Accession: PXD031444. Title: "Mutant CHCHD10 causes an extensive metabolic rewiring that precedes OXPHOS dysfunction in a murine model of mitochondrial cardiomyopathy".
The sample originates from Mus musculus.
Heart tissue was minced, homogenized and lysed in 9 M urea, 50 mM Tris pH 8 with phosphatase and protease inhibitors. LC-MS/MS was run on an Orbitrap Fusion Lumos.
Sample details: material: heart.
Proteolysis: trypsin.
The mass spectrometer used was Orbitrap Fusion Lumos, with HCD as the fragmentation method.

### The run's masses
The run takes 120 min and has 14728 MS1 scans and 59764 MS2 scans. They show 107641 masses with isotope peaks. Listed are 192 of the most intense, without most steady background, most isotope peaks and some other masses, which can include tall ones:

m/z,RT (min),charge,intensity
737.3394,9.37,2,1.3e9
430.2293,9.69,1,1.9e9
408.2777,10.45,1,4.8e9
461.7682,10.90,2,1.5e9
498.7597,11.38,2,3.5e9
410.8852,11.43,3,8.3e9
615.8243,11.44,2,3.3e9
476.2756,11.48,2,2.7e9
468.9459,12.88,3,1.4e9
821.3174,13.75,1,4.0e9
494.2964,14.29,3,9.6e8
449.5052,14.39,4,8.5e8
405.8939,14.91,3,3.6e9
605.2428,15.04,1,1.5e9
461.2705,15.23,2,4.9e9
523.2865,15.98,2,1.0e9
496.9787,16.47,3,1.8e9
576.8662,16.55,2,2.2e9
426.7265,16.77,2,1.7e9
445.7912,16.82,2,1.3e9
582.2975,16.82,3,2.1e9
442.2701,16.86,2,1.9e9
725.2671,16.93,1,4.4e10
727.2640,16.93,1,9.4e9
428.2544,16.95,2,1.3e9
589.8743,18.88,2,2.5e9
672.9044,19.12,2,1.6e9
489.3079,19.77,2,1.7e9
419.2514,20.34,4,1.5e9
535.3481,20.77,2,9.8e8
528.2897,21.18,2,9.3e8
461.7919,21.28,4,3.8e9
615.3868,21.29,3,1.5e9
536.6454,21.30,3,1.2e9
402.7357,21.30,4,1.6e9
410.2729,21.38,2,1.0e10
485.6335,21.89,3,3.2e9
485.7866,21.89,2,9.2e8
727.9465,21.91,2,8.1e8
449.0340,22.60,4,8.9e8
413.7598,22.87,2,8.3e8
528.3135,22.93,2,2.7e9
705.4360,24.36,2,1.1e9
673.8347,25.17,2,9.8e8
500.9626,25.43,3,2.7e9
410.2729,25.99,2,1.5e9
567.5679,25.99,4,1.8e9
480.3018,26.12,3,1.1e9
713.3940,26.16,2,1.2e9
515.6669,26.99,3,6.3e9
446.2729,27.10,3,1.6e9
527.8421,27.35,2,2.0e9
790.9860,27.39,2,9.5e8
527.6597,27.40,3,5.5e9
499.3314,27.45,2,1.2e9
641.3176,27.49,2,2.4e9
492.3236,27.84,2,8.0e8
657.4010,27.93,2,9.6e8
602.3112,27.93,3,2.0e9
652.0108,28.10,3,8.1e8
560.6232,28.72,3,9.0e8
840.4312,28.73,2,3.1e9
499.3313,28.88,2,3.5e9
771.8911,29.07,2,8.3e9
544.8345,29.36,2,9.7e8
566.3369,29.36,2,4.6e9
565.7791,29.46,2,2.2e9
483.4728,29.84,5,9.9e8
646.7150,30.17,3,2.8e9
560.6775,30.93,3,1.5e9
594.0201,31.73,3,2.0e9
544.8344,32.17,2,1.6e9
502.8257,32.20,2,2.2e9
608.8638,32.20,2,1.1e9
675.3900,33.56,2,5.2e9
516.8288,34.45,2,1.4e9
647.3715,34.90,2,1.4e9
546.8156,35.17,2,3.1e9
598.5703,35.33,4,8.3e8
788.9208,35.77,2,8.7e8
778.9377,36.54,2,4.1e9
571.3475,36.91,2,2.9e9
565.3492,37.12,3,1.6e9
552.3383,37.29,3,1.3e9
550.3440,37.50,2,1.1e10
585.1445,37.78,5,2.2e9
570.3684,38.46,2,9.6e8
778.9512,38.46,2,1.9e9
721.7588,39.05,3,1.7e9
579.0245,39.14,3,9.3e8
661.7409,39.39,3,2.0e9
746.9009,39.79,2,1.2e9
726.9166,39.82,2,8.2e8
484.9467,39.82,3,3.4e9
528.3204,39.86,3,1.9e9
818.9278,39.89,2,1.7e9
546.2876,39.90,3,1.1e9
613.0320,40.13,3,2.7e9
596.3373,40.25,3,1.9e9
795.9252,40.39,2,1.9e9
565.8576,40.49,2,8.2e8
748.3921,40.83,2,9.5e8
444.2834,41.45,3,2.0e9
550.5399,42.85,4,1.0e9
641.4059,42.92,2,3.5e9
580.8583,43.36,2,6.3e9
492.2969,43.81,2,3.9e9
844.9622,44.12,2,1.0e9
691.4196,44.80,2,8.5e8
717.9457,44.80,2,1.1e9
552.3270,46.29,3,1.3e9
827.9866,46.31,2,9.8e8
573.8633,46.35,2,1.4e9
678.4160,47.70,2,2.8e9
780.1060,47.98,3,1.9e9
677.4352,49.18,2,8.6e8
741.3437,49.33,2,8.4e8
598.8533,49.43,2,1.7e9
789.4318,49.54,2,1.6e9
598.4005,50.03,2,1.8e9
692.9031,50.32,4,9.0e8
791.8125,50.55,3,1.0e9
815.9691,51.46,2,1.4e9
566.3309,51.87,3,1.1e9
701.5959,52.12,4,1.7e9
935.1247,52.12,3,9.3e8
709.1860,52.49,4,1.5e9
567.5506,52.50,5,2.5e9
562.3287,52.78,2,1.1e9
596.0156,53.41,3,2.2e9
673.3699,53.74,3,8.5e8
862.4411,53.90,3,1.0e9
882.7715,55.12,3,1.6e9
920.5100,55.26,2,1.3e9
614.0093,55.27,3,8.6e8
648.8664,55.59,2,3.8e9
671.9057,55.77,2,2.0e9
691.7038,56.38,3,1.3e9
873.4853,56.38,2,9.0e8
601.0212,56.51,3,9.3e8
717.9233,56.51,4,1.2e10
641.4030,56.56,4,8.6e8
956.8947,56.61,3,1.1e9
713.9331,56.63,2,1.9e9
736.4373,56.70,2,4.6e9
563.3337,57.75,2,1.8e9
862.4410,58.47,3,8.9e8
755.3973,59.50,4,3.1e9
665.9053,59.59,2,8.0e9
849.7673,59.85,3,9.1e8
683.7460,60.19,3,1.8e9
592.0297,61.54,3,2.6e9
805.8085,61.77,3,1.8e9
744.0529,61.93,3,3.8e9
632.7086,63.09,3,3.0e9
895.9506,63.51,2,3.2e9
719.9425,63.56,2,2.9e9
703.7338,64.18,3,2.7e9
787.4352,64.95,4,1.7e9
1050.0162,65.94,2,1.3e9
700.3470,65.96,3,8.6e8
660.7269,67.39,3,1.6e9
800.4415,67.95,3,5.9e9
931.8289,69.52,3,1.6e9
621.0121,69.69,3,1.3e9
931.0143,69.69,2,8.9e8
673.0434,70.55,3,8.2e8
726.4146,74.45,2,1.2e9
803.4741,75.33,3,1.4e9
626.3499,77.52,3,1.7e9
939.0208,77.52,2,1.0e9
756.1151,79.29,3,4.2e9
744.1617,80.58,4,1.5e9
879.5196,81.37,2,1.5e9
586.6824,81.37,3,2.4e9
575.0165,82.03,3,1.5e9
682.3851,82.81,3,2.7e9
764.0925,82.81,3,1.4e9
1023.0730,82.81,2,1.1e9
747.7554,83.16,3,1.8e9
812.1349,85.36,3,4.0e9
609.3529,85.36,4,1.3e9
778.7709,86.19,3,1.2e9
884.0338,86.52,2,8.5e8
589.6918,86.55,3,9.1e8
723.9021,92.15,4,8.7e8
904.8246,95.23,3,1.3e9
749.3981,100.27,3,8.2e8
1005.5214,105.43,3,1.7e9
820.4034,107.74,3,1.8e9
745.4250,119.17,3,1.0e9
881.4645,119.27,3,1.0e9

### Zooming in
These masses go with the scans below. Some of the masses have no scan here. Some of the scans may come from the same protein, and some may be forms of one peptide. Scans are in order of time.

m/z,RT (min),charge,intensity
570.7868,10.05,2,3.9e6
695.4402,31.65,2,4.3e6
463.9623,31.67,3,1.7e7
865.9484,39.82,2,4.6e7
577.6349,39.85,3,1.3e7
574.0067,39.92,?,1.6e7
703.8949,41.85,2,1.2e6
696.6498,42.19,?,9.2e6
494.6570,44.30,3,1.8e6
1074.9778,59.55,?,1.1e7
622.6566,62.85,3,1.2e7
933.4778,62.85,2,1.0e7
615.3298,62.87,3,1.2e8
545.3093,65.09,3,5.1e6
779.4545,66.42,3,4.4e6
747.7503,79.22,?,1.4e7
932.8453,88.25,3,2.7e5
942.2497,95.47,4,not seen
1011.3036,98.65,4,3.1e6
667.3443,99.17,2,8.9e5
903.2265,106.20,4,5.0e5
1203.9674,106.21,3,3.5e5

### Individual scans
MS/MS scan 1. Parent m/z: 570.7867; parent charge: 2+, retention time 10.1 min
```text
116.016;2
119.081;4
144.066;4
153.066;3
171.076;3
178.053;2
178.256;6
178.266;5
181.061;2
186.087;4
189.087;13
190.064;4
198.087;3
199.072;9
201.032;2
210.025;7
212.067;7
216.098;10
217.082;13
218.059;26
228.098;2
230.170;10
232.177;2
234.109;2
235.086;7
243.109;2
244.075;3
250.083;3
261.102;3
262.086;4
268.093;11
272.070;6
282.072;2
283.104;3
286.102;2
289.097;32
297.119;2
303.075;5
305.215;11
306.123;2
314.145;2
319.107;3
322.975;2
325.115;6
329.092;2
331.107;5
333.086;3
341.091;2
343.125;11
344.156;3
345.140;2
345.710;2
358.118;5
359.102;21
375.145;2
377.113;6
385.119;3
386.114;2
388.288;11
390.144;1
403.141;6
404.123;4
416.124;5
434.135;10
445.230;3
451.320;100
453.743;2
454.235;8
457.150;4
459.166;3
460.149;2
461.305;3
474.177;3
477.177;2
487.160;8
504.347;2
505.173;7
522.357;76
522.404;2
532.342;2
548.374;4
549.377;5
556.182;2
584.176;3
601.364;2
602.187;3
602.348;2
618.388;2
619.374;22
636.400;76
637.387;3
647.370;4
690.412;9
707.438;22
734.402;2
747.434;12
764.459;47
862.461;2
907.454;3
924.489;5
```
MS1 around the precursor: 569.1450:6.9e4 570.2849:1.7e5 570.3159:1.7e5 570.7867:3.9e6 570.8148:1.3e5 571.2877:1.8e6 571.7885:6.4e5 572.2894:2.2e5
Top candidate: DTC[+57.0215]GANAK[+304.2071]
Assignment confidence: 99%
Source protein: Barrier-to-autointegration factor (Banf1, O54962)
Fragment ions: internal AN 186.087; a2 189.087; internal C[+57.0215]G-CO 190.064; b2-H2O 199.072; b2 217.082; internal C[+57.0215]G 218.059; internal GAN 243.109; internal TC[+57.0215]-H2O 244.075; internal TC[+57.0215] 262.086; internal C[+57.0215]GA 289.097; whole tag 305.215; internal GANA 314.145; internal TC[+57.0215]G 319.107; y4-NH3++ 345.710; b3-H2O 359.102; b3 377.113; internal TC[+57.0215]GA 390.144; internal C[+57.0215]GAN 403.141; b4-H2O 416.124; b4 434.135; y1 451.320; y6-NH3++ 454.235; a5 477.177; b5-H2O 487.160; y2-H2O 504.347; b5 505.173; y2 522.357; b6-NH3 602.187; y3-H2O 618.388; y3-NH3 619.374; y3 636.400; y4-NH3 690.412; y4 707.438; y5-NH3 747.434; y5 764.459; y6 924.489

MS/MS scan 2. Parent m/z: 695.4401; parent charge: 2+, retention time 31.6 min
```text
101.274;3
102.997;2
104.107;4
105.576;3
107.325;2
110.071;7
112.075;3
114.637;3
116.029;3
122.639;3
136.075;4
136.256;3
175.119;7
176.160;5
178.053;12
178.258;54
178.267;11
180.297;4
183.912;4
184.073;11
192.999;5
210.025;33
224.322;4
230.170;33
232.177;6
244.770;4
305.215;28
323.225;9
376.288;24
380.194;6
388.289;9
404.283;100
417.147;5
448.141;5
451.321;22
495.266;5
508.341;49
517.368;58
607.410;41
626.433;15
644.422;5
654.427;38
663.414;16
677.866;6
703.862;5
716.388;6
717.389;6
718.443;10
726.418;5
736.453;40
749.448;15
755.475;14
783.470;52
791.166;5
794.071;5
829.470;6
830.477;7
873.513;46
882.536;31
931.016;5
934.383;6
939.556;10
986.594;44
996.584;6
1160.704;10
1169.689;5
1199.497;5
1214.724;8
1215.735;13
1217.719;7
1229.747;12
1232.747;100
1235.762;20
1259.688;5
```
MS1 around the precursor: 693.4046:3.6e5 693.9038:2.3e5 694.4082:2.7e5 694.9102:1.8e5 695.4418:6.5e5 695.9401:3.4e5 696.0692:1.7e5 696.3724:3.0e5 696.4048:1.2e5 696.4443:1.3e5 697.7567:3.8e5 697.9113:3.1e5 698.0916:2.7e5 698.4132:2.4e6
Top candidate: [+304.2071]-VIHEVGK[+304.2071]
Assignment confidence: 99%
Source protein: Ataxin-10 (Atxn10, P28658)
Fragment ions: H immonium 110.071; whole tag 305.215; a1 376.288; internal IHE 380.194; b1 404.283; y1 451.321; y2 508.341; b2 517.368; y3 607.410; a3 626.433; b3 654.427; y4-H2O 718.443; y4 736.453; a4 755.475; b4 783.470; y5 873.513; b5 882.536; b6 939.556; y6 986.594

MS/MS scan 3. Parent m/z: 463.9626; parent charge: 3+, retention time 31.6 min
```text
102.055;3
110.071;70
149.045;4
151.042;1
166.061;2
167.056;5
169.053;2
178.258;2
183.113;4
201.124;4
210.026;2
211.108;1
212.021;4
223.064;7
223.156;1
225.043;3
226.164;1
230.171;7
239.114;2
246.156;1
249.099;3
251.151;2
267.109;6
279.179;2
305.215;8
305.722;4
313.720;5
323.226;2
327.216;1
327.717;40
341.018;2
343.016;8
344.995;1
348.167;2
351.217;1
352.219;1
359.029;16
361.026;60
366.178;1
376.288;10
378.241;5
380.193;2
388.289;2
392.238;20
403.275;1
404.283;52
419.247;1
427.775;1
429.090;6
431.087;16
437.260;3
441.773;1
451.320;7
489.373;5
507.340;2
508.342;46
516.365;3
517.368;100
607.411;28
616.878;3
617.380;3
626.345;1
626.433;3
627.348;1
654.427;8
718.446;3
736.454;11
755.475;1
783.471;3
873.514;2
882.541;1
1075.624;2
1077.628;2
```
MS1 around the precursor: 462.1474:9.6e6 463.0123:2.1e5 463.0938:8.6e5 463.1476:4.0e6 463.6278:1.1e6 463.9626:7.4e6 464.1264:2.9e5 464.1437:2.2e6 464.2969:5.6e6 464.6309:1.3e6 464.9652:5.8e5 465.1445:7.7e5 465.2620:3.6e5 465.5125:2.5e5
The same neutral mass as scan 2, at another charge and at about the same time. Recurring here: scan 2's b3, b4, b5, y1, y2, y3, y4 and y5.
Top candidate: [+304.2071]-VIHEVGK[+304.2071]
Assignment confidence: 99%
Source protein: Ataxin-10 (Atxn10, P28658)
Fragment ions: E immonium 102.055; H immonium 110.071; internal IH-CO 223.156; y1++ 226.164; internal HE-CO 239.114; y4+++ 246.156; internal HE-H2O 249.099; internal IH 251.151; internal HE 267.109; whole tag 305.215; b3++ 327.717; internal HEV-H2O 348.167; internal HEV 366.178; a1 376.288; internal IHE 380.193; b4++ 392.238; b1 404.283; y5++ 437.260; b5++ 441.773; y1 451.320; a2 489.373; y2 508.342; b2 517.368; y3 607.411; a3 626.433; b3 654.427; y4-H2O 718.446; y4 736.454; a4 755.475; b4 783.471; y5 873.514; b5 882.541

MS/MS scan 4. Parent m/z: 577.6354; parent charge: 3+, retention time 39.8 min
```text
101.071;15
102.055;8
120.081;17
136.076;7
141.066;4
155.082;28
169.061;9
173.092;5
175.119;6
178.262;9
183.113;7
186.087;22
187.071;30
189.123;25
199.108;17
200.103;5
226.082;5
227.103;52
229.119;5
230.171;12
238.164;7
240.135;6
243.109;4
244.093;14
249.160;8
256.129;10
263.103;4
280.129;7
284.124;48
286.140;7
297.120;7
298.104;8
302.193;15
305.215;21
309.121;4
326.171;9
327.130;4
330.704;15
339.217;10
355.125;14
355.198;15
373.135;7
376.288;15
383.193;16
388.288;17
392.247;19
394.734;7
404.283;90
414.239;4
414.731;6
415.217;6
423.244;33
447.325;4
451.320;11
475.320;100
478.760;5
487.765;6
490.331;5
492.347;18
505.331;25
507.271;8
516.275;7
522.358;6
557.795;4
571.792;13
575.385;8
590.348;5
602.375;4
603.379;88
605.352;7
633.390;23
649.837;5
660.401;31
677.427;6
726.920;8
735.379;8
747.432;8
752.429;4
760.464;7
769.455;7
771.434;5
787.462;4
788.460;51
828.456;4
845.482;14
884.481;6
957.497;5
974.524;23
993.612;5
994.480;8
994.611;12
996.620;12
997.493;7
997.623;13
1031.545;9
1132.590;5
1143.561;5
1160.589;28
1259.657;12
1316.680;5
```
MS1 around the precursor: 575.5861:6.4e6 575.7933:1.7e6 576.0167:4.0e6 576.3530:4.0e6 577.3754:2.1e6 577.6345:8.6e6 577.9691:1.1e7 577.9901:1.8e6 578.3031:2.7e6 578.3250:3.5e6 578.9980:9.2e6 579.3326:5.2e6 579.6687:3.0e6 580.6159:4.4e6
Top candidate: [+304.2071]-VAQGQGEGEVGPEVA
Assignment confidence: 99%
Source protein: NADH dehydrogenase [ubiquinone] 1 beta subcomplex subunit 7 (Ndufb7, Q9CR61)
Fragment ions: Q immonium 101.071; E immonium 102.055; y2 189.123; internal GEG-H2O 226.082; internal GQG 243.109; internal GEG 244.093; internal GPE 284.124; internal GEV 286.140; whole tag 305.215; internal PEV 326.171; internal GEGE 373.135; a1 376.288; internal EVGP 383.193; b1 404.283; y4 415.217; a2 447.325; b2 475.320; a3 575.385; b3 603.379; b4 660.401; a5 760.464; b5-NH3 771.434; b5 788.460; b6-NH3 828.456; b6 845.482; b7-NH3 957.497; b7 974.524; b8 1031.545; a9 1132.590; b9-NH3 1143.561; b9 1160.589; b10 1259.657; b11 1316.680

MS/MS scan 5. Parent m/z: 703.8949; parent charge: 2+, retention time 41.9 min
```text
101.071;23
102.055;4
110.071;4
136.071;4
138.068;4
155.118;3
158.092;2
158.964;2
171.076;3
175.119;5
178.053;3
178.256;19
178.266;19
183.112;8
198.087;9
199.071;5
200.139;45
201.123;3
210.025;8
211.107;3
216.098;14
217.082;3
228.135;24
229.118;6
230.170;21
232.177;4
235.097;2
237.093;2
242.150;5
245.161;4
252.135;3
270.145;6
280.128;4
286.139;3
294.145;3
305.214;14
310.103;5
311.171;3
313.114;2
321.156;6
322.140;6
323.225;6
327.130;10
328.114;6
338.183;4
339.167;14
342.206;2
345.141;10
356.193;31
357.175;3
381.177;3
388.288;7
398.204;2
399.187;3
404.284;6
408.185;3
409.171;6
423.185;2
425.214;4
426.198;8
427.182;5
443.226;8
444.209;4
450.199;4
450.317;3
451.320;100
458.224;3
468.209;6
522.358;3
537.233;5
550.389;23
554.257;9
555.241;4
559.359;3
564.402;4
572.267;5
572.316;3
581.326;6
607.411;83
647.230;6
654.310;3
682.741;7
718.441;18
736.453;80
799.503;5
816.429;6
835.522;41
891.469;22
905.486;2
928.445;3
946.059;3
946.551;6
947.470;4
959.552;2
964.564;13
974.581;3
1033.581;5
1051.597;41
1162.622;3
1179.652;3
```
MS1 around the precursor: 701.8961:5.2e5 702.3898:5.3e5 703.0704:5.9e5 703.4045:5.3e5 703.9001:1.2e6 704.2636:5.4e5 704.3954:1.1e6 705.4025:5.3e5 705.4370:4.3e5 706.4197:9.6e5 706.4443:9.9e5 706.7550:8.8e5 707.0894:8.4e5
Top candidate: NLQSEVEGVK[+304.2071]
Assignment confidence: 99%
Source protein: Vesicle-associated membrane protein 8 (Vamp8, O70404)
Fragment ions: Q immonium 101.071; E immonium 102.055; internal QS-H2O 198.087; internal SE-H2O 199.071; a2 200.139; internal EV-CO 201.123; b2-NH3 211.107; internal QS 216.098; internal SE 217.082; b2 228.135; internal EV 229.118; internal LQ 242.150; internal VEG 286.139; whole tag 305.214; internal QSE-H2O 327.130; b3-H2O 338.183; b3-NH3 339.167; internal QSE 345.141; b3 356.193; b4-H2O 425.214; b4-NH3 426.198; b4 443.226; internal QSEV 444.209; y1 451.320; internal LQSE 458.224; y2 550.389; b5-H2O 554.257; b5-NH3 555.241; b5 572.267; y8-H2O++ 581.326; y3 607.411; b6-NH3 654.310; y4-H2O 718.441; y4 736.453; y5 835.522; y6-H2O 946.551; y6 964.564; y7-H2O 1033.581; y7 1051.597; y8-NH3 1162.622; y8 1179.652

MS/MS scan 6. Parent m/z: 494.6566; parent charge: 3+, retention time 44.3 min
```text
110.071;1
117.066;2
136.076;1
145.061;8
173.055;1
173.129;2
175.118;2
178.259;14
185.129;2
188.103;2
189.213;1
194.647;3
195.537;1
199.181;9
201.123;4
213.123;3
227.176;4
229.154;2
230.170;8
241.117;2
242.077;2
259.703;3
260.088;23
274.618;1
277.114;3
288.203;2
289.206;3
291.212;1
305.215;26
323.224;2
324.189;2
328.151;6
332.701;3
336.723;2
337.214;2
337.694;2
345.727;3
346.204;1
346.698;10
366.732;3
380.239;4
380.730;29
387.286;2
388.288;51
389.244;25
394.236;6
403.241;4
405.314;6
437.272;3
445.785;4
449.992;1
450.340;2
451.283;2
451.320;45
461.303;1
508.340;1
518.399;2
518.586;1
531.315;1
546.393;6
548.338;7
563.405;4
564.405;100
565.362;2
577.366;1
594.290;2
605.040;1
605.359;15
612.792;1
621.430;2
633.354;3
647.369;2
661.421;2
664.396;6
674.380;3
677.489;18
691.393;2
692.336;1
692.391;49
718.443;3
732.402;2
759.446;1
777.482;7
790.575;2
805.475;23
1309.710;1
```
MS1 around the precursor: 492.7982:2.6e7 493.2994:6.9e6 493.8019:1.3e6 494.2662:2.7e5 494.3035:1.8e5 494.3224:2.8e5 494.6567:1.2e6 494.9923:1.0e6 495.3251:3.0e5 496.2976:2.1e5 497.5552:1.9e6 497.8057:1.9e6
Top candidate: SGDK[+304.2071]LILK[+304.2071]
Assignment confidence: 99%
Source protein: Ataxin-10 (Atxn10, P28658)
Fragment ions: a2 117.066; b2 145.061; internal GD 173.055; internal LI-CO 199.181; internal LI 227.176; b3-H2O 242.077; b3 260.088; whole tag 305.215; b4-H2O++ 337.694; b4++ 346.698; b5-H2O++ 394.236; b5++ 403.241; y1 451.320; y2-H2O 546.393; internal DK[+304.2071] 548.338; y2 564.405; internal GDK[+304.2071] 605.359; internal DK[+304.2071]L 661.421; a4 664.396; b4-H2O 674.380; y3 677.489; b4 692.391; internal GDK[+304.2071]L 718.443; a5 777.482; y4 790.575; b5 805.475

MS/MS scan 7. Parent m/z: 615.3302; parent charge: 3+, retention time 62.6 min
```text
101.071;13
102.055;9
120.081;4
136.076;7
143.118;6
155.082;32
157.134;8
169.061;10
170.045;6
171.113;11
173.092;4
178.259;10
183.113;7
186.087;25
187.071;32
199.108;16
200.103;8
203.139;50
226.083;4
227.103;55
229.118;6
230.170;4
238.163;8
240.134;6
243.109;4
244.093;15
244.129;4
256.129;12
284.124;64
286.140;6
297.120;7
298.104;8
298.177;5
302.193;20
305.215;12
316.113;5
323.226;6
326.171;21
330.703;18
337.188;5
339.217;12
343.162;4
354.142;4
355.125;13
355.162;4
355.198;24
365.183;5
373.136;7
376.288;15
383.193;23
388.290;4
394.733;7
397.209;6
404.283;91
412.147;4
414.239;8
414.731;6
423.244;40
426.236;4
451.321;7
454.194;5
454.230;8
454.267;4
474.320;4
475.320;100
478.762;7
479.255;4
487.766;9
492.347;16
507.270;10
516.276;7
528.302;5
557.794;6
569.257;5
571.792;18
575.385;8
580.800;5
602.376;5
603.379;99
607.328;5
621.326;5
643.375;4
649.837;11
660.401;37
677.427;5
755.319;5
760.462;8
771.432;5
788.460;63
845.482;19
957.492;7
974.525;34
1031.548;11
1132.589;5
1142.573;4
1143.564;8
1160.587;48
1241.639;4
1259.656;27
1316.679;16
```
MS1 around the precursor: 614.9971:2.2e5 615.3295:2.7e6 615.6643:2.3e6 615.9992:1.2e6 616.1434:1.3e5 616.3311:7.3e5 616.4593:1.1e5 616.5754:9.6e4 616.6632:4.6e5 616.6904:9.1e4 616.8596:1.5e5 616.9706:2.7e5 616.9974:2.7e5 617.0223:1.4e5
Compared with scan 4, the neutral mass is about 113.08 Da heavier. Recurring here: that scan's b4, b5, b6, b7, b8, b9, b10 and b11. Shifted by that mass: that scan's y4 to 528.302 (y5 here).
Top candidate: [+304.2071]-VAQGQGEGEVGPEVAL
Assignment confidence: 99%
Source protein: NADH dehydrogenase [ubiquinone] 1 beta subcomplex subunit 7 (Ndufb7, Q9CR61)
Fragment ions: Q immonium 101.071; E immonium 102.055; internal VA-CO 143.118; internal GP 155.082; internal GE-H2O 169.061; internal VA 171.113; internal QG 186.087; internal GE 187.071; internal PE-CO 199.108; internal AQ 200.103; y2 203.139; internal GEG-H2O 226.083; internal PE 227.103; internal EV 229.118; internal GQG 243.109; internal GEG 244.093; internal GPE 284.124; internal GEV 286.140; internal EGE-H2O 298.104; whole tag 305.215; internal EGE 316.113; internal PEV 326.171; internal GEVG 343.162; internal GEGE 373.136; a1 376.288; internal EVGP 383.193; internal PEVA 397.209; b1 404.283; b2 475.320; y5 528.302; a3 575.385; b3 603.379; b4-NH3 643.375; b4 660.401; a5 760.462; b5-NH3 771.432; b5 788.460; b6 845.482; b7-NH3 957.492; b7 974.525; b8 1031.548; a9 1132.589; b9-H2O 1142.573; b9-NH3 1143.564; b9 1160.587; b10-H2O 1241.639; b10 1259.656; b11 1316.679

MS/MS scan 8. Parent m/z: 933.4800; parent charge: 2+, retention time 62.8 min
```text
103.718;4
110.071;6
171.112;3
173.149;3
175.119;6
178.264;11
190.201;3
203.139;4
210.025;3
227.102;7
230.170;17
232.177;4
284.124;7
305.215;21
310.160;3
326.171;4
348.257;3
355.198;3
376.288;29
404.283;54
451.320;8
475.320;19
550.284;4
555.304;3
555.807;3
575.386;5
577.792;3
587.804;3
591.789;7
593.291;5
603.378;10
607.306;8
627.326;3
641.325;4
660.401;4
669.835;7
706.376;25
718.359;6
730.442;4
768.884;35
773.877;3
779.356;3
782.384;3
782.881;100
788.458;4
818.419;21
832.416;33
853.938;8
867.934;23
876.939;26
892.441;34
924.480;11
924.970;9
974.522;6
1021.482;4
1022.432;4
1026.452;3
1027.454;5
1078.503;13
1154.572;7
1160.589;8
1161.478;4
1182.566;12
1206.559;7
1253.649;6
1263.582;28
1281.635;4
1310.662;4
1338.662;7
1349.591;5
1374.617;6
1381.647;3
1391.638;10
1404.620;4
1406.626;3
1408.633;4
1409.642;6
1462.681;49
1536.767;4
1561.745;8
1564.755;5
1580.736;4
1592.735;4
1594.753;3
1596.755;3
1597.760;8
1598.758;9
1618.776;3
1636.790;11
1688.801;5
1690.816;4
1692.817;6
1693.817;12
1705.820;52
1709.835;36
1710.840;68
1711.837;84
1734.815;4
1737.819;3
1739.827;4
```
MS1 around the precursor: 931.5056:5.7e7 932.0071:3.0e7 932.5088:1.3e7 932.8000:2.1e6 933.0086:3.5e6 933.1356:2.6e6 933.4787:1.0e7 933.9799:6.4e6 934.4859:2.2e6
Against scan 7, this peptide measures about 21.98 Da heavier. The peaks in common include scan 7's b1, b2, b3, b4, b5, b7, b9 and y2. Moved by the same mass: scan 7's y5 to 550.284.
Top candidate: [+304.2071]-VAQGQGEGEVGPEVAL with a sodium ion in place of a proton (+21.982 Da); the site is not settled
Assignment confidence: 90%
Source protein: NADH dehydrogenase [ubiquinone] 1 beta subcomplex subunit 7 (Ndufb7, Q9CR61)
Fragment ions: y2 203.139; whole tag 305.215; a1 376.288; b1 404.283; b2 475.320; y5 550.284; a3 575.386; b3 603.378; y6 607.306; b4 660.401; y7 706.376; b5 788.458; y9 892.441; precursor-H2O++ 924.480; precursor-NH3++ 924.970; b7 974.522; y10 1021.482; y11 1078.503; b9 1160.589; y12 1206.559; y13 1263.582; y14-NH3 1374.617; y14 1391.638; y15 1462.681; a13 1536.767; b13 1564.755

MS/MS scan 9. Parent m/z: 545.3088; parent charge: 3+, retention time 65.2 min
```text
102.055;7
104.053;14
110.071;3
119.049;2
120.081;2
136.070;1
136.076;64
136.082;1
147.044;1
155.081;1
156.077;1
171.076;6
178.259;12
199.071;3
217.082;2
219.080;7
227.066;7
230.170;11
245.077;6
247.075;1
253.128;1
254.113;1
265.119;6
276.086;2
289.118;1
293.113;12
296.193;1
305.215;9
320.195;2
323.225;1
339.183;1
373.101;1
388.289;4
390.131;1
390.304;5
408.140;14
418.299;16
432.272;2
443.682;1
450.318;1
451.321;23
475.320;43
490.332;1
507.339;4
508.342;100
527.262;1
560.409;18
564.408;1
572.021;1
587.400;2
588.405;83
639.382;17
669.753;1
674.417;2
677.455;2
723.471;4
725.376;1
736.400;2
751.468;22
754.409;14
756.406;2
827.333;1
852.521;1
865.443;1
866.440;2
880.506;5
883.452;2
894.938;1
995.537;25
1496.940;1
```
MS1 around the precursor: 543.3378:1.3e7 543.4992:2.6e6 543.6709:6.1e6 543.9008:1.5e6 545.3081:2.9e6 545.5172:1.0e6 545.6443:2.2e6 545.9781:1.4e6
Top candidate: [+304.2071]-LGIYEDMGK[+304.2071]
Assignment confidence: 99%
Source protein: Alpha-N-acetylgalactosaminidase (Naga, Q9QWR8)
Fragment ions: E immonium 102.055; M immonium 104.053; Y immonium 136.076; internal ED-CO 217.082; internal DM-CO 219.080; internal ED-H2O 227.066; internal ED 245.077; internal DM 247.075; internal YE-CO 265.119; internal YE 293.113; whole tag 305.215; y3++ 320.195; internal YED-H2O 390.131; a1 390.304; internal YED 408.140; b1 418.299; y1 451.321; b2 475.320; y2-H2O 490.332; y2 508.342; a3 560.409; b3 588.405; y3 639.382; a4 723.471; y4-H2O 736.400; b4 751.468; y4 754.409; a5 852.521; y5-H2O 865.443; b5 880.506; y5 883.452; b6 995.537

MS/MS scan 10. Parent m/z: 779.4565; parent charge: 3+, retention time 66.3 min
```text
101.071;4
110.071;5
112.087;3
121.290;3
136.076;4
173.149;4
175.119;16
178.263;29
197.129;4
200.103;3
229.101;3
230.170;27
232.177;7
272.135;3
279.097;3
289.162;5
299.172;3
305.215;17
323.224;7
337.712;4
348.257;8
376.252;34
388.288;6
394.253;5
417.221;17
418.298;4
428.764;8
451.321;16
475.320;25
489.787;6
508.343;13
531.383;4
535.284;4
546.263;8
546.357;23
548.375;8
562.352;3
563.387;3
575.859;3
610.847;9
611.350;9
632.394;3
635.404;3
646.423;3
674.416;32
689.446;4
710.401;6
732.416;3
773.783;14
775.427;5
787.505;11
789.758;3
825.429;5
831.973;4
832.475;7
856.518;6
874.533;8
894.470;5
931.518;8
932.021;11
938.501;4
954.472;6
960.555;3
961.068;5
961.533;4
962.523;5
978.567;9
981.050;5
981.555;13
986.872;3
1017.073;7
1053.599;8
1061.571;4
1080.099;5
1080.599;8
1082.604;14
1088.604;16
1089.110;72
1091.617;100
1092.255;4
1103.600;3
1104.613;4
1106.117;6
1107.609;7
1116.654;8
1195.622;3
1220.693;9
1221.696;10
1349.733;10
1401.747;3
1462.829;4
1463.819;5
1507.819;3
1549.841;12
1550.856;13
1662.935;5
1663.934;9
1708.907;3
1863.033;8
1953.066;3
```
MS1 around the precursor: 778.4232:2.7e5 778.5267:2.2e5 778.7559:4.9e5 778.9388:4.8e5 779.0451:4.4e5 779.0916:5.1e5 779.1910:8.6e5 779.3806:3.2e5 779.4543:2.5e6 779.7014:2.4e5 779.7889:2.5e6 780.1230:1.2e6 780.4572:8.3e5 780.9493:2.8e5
Top candidate: [+304.2071]-AVAQLSLELEK[+304.2071]EQNR
Assignment confidence: 99%
Source protein: Coiled-coil domain-containing protein 127 (Ccdc127, Q3TC33)
Fragment ions: Q immonium 101.071; R-NH3 immonium 112.087; y1 175.119; y2-NH3 272.135; y2 289.162; internal VAQ 299.172; whole tag 305.215; a1 348.257; b1 376.252; y3 417.221; b2 475.320; y5++ 489.787; y4 546.263; b3 546.357; y7++ 610.847; y7++ iso1 611.350; a4 646.423; b4 674.416; precursor-NH3+++ 773.783; y10++ 775.427; b5 787.505; y11++ 831.973; y11++ iso1 832.475; b6-H2O 856.518; b6 874.533; y13++ 931.518; y13++ iso1 932.021; y5-NH3 961.533; y5 978.567; y14++ 981.050; y6 1107.609; b8 1116.654; y7 1220.693; y7 iso1 1221.696; y8 1349.733; y9 1462.829; y10 1549.841; y10 iso1 1550.856; y11 1662.935; y11 iso1 1663.934

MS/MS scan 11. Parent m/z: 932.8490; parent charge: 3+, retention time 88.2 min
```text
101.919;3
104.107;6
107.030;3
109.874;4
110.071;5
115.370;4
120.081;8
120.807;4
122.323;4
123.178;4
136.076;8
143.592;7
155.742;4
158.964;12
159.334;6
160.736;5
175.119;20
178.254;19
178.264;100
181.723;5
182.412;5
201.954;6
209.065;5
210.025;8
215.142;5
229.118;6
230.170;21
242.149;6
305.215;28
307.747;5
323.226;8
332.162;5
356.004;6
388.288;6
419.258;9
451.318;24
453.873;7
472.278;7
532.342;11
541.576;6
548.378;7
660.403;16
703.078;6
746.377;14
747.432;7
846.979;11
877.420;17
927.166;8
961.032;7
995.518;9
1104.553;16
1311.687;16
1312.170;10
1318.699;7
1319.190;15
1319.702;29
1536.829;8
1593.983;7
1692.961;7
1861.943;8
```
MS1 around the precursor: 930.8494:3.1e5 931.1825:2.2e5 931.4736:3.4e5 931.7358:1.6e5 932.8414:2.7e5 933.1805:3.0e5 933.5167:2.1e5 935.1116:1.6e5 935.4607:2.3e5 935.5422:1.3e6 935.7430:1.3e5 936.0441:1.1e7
Top candidate: [+304.2071]-NLQSEVEGVK[+304.2071]NIMTQNVER
Assignment confidence: 99%
Source protein: Vesicle-associated membrane protein 8 (Vamp8, O70404)
Fragment ions: y1 175.119; whole tag 305.215; b1 419.258; b2 532.342; b3 660.403; y6 746.377; b4 747.432; b10++ 846.979; y7 877.420; precursor-NH3+++ 927.166; y14++ 961.032; y9 1104.553; b18++ 1311.687; y10 1536.829; b10 1692.961

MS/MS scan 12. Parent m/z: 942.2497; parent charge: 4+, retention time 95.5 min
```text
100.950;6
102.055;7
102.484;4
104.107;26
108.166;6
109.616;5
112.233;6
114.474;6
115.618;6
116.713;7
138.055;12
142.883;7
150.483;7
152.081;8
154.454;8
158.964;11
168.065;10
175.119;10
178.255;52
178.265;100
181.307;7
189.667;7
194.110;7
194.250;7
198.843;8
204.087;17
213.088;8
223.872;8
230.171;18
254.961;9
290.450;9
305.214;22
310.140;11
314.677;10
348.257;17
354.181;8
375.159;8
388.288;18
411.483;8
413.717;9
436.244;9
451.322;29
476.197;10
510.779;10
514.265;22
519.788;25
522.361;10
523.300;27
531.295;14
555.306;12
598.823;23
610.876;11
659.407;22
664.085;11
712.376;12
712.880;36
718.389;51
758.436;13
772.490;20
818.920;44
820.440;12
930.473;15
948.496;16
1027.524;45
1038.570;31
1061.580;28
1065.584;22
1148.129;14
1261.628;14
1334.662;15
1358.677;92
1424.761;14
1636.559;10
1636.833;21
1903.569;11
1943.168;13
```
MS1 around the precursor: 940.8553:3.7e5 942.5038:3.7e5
Top candidate: [+304.2071]-RYLWDASVEPDPEK[+304.2071]IPSFPPDLGFPER
Assignment confidence: 99%
Source protein: NADH dehydrogenase [ubiquinone] 1 beta subcomplex subunit 7 (Ndufb7, Q9CR61)
Fragment ions: E immonium 102.055; y1 175.119; whole tag 305.214; internal PDP 310.140; b5-H2O++ 510.779; y9++ 514.265; b5++ 519.788; b6++ 555.306; b7++ 598.823; internal PEK[+304.2071] 659.407; b9++ 712.880; y6 718.389; internal PEK[+304.2071]I 772.490; b11++ 818.920; y8 930.473; y23+++ 948.496; y9 1027.524; b5 1038.570; y16++ 1065.584; b14++ 1148.129; y11 1261.628; y12 1358.677; b9 1424.761; b11 1636.833

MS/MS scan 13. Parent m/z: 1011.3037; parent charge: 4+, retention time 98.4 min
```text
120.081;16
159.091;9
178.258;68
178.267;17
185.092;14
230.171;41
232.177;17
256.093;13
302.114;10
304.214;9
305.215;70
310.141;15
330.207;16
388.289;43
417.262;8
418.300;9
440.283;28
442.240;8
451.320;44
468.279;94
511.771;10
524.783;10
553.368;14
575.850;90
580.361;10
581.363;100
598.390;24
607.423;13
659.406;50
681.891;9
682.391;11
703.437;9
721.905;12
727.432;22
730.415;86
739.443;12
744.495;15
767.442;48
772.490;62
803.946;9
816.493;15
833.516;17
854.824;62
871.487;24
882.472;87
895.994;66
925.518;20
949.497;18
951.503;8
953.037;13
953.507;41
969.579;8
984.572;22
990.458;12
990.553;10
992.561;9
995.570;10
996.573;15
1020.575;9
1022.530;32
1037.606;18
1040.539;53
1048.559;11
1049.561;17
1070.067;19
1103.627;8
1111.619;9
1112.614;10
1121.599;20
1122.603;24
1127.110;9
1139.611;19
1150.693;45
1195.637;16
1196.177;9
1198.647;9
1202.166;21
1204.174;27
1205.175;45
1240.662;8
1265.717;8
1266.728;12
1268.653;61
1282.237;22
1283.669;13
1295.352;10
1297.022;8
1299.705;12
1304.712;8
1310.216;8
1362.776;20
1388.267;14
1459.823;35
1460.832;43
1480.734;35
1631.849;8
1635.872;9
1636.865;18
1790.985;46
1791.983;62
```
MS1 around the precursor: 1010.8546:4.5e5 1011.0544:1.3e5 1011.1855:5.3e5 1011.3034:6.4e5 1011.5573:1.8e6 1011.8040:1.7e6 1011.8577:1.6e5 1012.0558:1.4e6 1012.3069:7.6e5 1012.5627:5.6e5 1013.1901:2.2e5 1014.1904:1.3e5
Top candidate: [+304.2071]-YLWDASVEPDPEK[+304.2071]IPSFPPDLGFPERK[+304.2071]
Assignment confidence: 99%
Source protein: NADH dehydrogenase [ubiquinone] 1 beta subcomplex subunit 7 (Ndufb7, Q9CR61)
Fragment ions: F immonium 120.081; W immonium 159.091; internal PS 185.092; internal WD 302.114; y2++ 304.214; whole tag 305.215; internal PDP 310.141; y4++ 417.262; a1 440.283; y1 451.320; b1 468.279; a2 553.368; y7++ 575.850; b2 581.363; y2 607.423; internal PEK[+304.2071] 659.406; y9++ 681.891; y9++ iso1 682.391; y10-NH3++ 721.905; y10++ 730.415; a3 739.443; b3 767.442; internal PEK[+304.2071]I 772.490; y11++ 803.946; y4-NH3 816.493; y4 833.516; y17+++ 854.824; internal PDPEK[+304.2071] 871.487; b4 882.472; y13++ 895.994; y19+++ 925.518; b5 953.507; internal PDPEK[+304.2071]I 984.572; y6-NH3 1020.575; b6-H2O 1022.530; y6 1037.606; b6 1040.539; b13++ 1070.067; a7 1111.619; a7 iso1 1112.614; b7-H2O 1121.599; b7-H2O iso1 1122.603; b7 1139.611; y7 1150.693; a8 1240.662; y8 1265.717; y8 iso1 1266.728; b8 1268.653; b17-NH3++ 1283.669; y9 1362.776; y10 1459.823; y10 iso1 1460.832; b10 1480.734; y13 1790.985; y13 iso1 1791.983
Probable second peptide in the scan: [+304.2071]-IEGGSSNVFSM[+15.9949]FEQTQIQEFK[+304.2071] (3+, m/z 1010.85): y2 598.390; y3 727.432; b7 949.497; b8 1048.559; b9 1195.637

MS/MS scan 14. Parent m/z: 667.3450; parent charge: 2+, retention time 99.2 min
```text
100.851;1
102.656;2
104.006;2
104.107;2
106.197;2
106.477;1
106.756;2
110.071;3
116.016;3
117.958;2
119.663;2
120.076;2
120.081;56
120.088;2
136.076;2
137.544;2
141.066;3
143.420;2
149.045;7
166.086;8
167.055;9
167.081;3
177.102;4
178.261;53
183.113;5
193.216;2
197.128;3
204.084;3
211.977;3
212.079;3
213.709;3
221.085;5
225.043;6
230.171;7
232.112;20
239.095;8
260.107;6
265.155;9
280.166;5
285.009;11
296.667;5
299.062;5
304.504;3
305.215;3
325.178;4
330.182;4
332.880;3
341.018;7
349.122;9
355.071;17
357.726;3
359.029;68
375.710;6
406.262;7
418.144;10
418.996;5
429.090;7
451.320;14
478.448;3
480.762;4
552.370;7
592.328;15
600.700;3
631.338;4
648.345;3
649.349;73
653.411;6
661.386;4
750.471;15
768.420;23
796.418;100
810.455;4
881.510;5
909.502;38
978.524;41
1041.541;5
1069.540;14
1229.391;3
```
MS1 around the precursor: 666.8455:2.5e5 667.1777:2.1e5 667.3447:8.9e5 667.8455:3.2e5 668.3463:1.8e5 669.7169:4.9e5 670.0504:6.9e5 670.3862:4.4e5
Top candidate: unassigned

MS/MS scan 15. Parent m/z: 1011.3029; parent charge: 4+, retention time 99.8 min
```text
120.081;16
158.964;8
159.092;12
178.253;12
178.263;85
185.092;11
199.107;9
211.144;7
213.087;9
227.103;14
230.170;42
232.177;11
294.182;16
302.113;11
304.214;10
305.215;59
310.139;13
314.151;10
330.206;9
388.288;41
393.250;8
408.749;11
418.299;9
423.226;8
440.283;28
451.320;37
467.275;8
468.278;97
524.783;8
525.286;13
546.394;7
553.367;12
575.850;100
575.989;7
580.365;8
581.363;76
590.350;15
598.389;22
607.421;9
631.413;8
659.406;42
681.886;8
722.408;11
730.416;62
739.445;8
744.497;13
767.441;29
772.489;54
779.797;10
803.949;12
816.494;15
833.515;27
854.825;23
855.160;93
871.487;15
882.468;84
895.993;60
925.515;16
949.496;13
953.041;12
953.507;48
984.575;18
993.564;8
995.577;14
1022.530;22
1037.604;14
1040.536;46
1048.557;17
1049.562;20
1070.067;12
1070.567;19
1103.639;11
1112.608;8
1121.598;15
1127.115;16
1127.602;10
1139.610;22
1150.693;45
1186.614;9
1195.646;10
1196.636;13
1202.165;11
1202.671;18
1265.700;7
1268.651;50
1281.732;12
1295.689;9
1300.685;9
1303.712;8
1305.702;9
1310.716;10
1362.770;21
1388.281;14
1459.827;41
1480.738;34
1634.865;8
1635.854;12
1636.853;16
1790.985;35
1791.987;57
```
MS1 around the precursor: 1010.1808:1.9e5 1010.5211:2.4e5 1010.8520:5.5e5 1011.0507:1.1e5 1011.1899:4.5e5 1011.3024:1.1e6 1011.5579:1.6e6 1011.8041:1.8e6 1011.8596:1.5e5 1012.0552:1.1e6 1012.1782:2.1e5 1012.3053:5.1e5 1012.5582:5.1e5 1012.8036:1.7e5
Same precursor as scan 13. Shared peaks include scan 13's y9++, y10, y10++, y11++, y13, y13++, y17+++ and y19+++.
Top candidate: [+304.2071]-YLWDASVEPDPEK[+304.2071]IPSFPPDLGFPERK[+304.2071]
Assignment confidence: 99%
Source protein: NADH dehydrogenase [ubiquinone] 1 beta subcomplex subunit 7 (Ndufb7, Q9CR61)
Fragment ions: F immonium 120.081; W immonium 159.092; internal PS 185.092; internal EP-CO 199.107; internal IP 211.144; internal PD 213.087; internal EP 227.103; internal WD 302.113; y2++ 304.214; whole tag 305.215; internal PDP 310.139; y4-NH3++ 408.749; internal PPDL 423.226; a1 440.283; y1 451.320; b1 468.278; internal K[+304.2071]I 546.394; a2 553.367; y7++ 575.850; b2 581.363; y2 607.421; internal PEK[+304.2071] 659.406; y9++ 681.886; y10++ 730.416; a3 739.445; b3 767.441; internal PEK[+304.2071]I 772.489; y11++ 803.949; y4-NH3 816.494; y4 833.515; y17+++ 854.825; internal PDPEK[+304.2071] 871.487; b4 882.468; y13++ 895.993; y19+++ 925.515; b5 953.507; internal PDPEK[+304.2071]I 984.575; b6-H2O 1022.530; y6 1037.604; b6 1040.536; b13++ 1070.067; b13++ iso1 1070.567; b7-H2O 1121.598; b7 1139.610; y7 1150.693; b8 1268.651; y17++ 1281.732; y9 1362.770; y10 1459.827; b10 1480.738; y13 1790.985; y13 iso1 1791.987

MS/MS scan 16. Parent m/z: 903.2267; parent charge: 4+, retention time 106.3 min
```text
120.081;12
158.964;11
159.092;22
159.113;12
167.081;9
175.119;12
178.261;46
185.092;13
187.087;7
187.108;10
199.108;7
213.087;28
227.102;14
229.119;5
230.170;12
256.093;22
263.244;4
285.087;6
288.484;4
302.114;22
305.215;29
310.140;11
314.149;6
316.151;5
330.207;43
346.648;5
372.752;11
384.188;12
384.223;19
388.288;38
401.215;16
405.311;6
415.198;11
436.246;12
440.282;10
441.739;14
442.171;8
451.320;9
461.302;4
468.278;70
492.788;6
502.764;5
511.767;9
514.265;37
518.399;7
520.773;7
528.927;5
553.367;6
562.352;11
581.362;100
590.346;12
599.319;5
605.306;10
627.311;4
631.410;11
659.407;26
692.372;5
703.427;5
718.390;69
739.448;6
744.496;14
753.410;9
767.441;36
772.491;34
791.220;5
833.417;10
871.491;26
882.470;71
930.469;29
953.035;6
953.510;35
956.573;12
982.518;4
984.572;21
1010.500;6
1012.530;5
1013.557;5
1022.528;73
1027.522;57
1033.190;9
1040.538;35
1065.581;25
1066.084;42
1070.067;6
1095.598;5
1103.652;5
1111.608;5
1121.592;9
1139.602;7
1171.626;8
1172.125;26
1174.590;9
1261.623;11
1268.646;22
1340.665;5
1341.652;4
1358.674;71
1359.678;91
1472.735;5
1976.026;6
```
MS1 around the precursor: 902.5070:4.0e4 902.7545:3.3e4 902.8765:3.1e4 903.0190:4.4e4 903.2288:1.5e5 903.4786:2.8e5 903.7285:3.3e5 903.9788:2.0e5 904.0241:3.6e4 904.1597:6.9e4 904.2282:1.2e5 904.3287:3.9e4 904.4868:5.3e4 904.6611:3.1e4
Against scan 12, the neutral mass is about 156.09 Da lighter. The peaks in common include scan 12's y1, y6, y8, y9, y9++, y11, y12 and y16++. Shifted by that mass, divided by the ion's charge: that scan's b5 to 882.470 (b4 here), b9 to 1268.646 (b8 here), b14++ to 1070.067 (b13++ here).
Top candidate: [+304.2071]-YLWDASVEPDPEK[+304.2071]IPSFPPDLGFPER
Assignment confidence: 99%
Source protein: NADH dehydrogenase [ubiquinone] 1 beta subcomplex subunit 7 (Ndufb7, Q9CR61)
Fragment ions: F immonium 120.081; W immonium 159.092; internal SV-CO 159.113; internal PS-H2O 167.081; y1 175.119; internal PS 185.092; internal SV 187.108; internal EP-CO 199.108; internal PD 213.087; internal EP 227.102; internal VE 229.119; internal WD 302.114; whole tag 305.215; internal PDP 310.140; internal SVE 316.151; y3-NH3 384.188; y3 401.215; internal LWD 415.198; a1 440.282; b1 468.278; y9++ 514.265; a2 553.367; internal EK[+304.2071] 562.352; b2 581.362; y5 605.306; internal PPDLGF 627.311; internal PEK[+304.2071] 659.407; y6 718.390; a3 739.448; b3 767.441; internal PEK[+304.2071]I 772.491; y7 833.417; internal PDPEK[+304.2071] 871.491; b4 882.470; y8 930.469; b5 953.510; internal PEK[+304.2071]IPS 956.573; internal PDPEK[+304.2071]I 984.572; b6-H2O 1022.528; y9 1027.522; b6 1040.538; y16++ 1065.581; y16++ iso1 1066.084; b13++ 1070.067; a7 1111.608; b7-H2O 1121.592; b7 1139.602; y18++ 1171.626; y10 1174.590; y11 1261.623; b8 1268.646; y12-H2O 1340.665; y12-NH3 1341.652; y12 1358.674; y12 iso1 1359.678

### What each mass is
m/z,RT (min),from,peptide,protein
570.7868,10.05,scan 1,DTC[+57.0215]GANAK[+304.2071],Banf1
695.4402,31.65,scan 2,[+304.2071]-VIHEVGK[+304.2071],Atxn10
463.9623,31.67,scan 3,[+304.2071]-VIHEVGK[+304.2071],Atxn10
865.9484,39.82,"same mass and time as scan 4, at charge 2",[+304.2071]-VAQGQGEGEVGPEVA,Ndufb7
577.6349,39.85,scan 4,[+304.2071]-VAQGQGEGEVGPEVA,Ndufb7
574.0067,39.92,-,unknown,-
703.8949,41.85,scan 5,NLQSEVEGVK[+304.2071],Vamp8
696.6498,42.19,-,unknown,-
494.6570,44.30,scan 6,SGDK[+304.2071]LILK[+304.2071],Atxn10
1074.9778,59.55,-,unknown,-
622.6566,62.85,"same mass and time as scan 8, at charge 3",[+304.2071]-VAQGQGEGEVGPEVAL with a sodium ion in place of a proton (+21.982 Da) (unlocalised),Ndufb7
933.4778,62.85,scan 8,[+304.2071]-VAQGQGEGEVGPEVAL + a sodium ion in place of a proton (+21.982 Da) (site open),Ndufb7
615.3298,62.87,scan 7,[+304.2071]-VAQGQGEGEVGPEVAL,Ndufb7
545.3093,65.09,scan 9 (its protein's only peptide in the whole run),[+304.2071]-LGIYEDMGK[+304.2071],Naga (rests on one peptide)
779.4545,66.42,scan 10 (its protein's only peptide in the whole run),[+304.2071]-AVAQLSLELEK[+304.2071]EQNR,Ccdc127 (rests on one peptide)
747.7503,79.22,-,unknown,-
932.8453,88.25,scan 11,[+304.2071]-NLQSEVEGVK[+304.2071]NIMTQNVER,Vamp8
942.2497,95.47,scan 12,[+304.2071]-RYLWDASVEPDPEK[+304.2071]IPSFPPDLGFPER,Ndufb7
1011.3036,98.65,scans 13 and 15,[+304.2071]-YLWDASVEPDPEK[+304.2071]IPSFPPDLGFPERK[+304.2071],Ndufb7
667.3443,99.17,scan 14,unknown,-
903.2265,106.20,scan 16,[+304.2071]-YLWDASVEPDPEK[+304.2071]IPSFPPDLGFPER,Ndufb7
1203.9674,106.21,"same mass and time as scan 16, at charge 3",[+304.2071]-YLWDASVEPDPEK[+304.2071]IPSFPPDLGFPER,Ndufb7

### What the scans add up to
- Scans 2, 3 and 6: 2 peptides of Ataxin-10 (Atxn10, P28658). These scans cover residues 339-345 and 460-467 of its 475 residues.
- Scans 4, 7, 8, 12, 13, 15 and 16: 5 peptides of NADH dehydrogenase [ubiquinone] 1 beta subcomplex subunit 7 (Ndufb7, Q9CR61). These scans cover residues 8-35 and 122-137 of its 137 residues.
- Scans 5 and 11: 2 peptides of Vesicle-associated membrane protein 8 (Vamp8, O70404). These scans cover residues 15-33 of its 101 residues.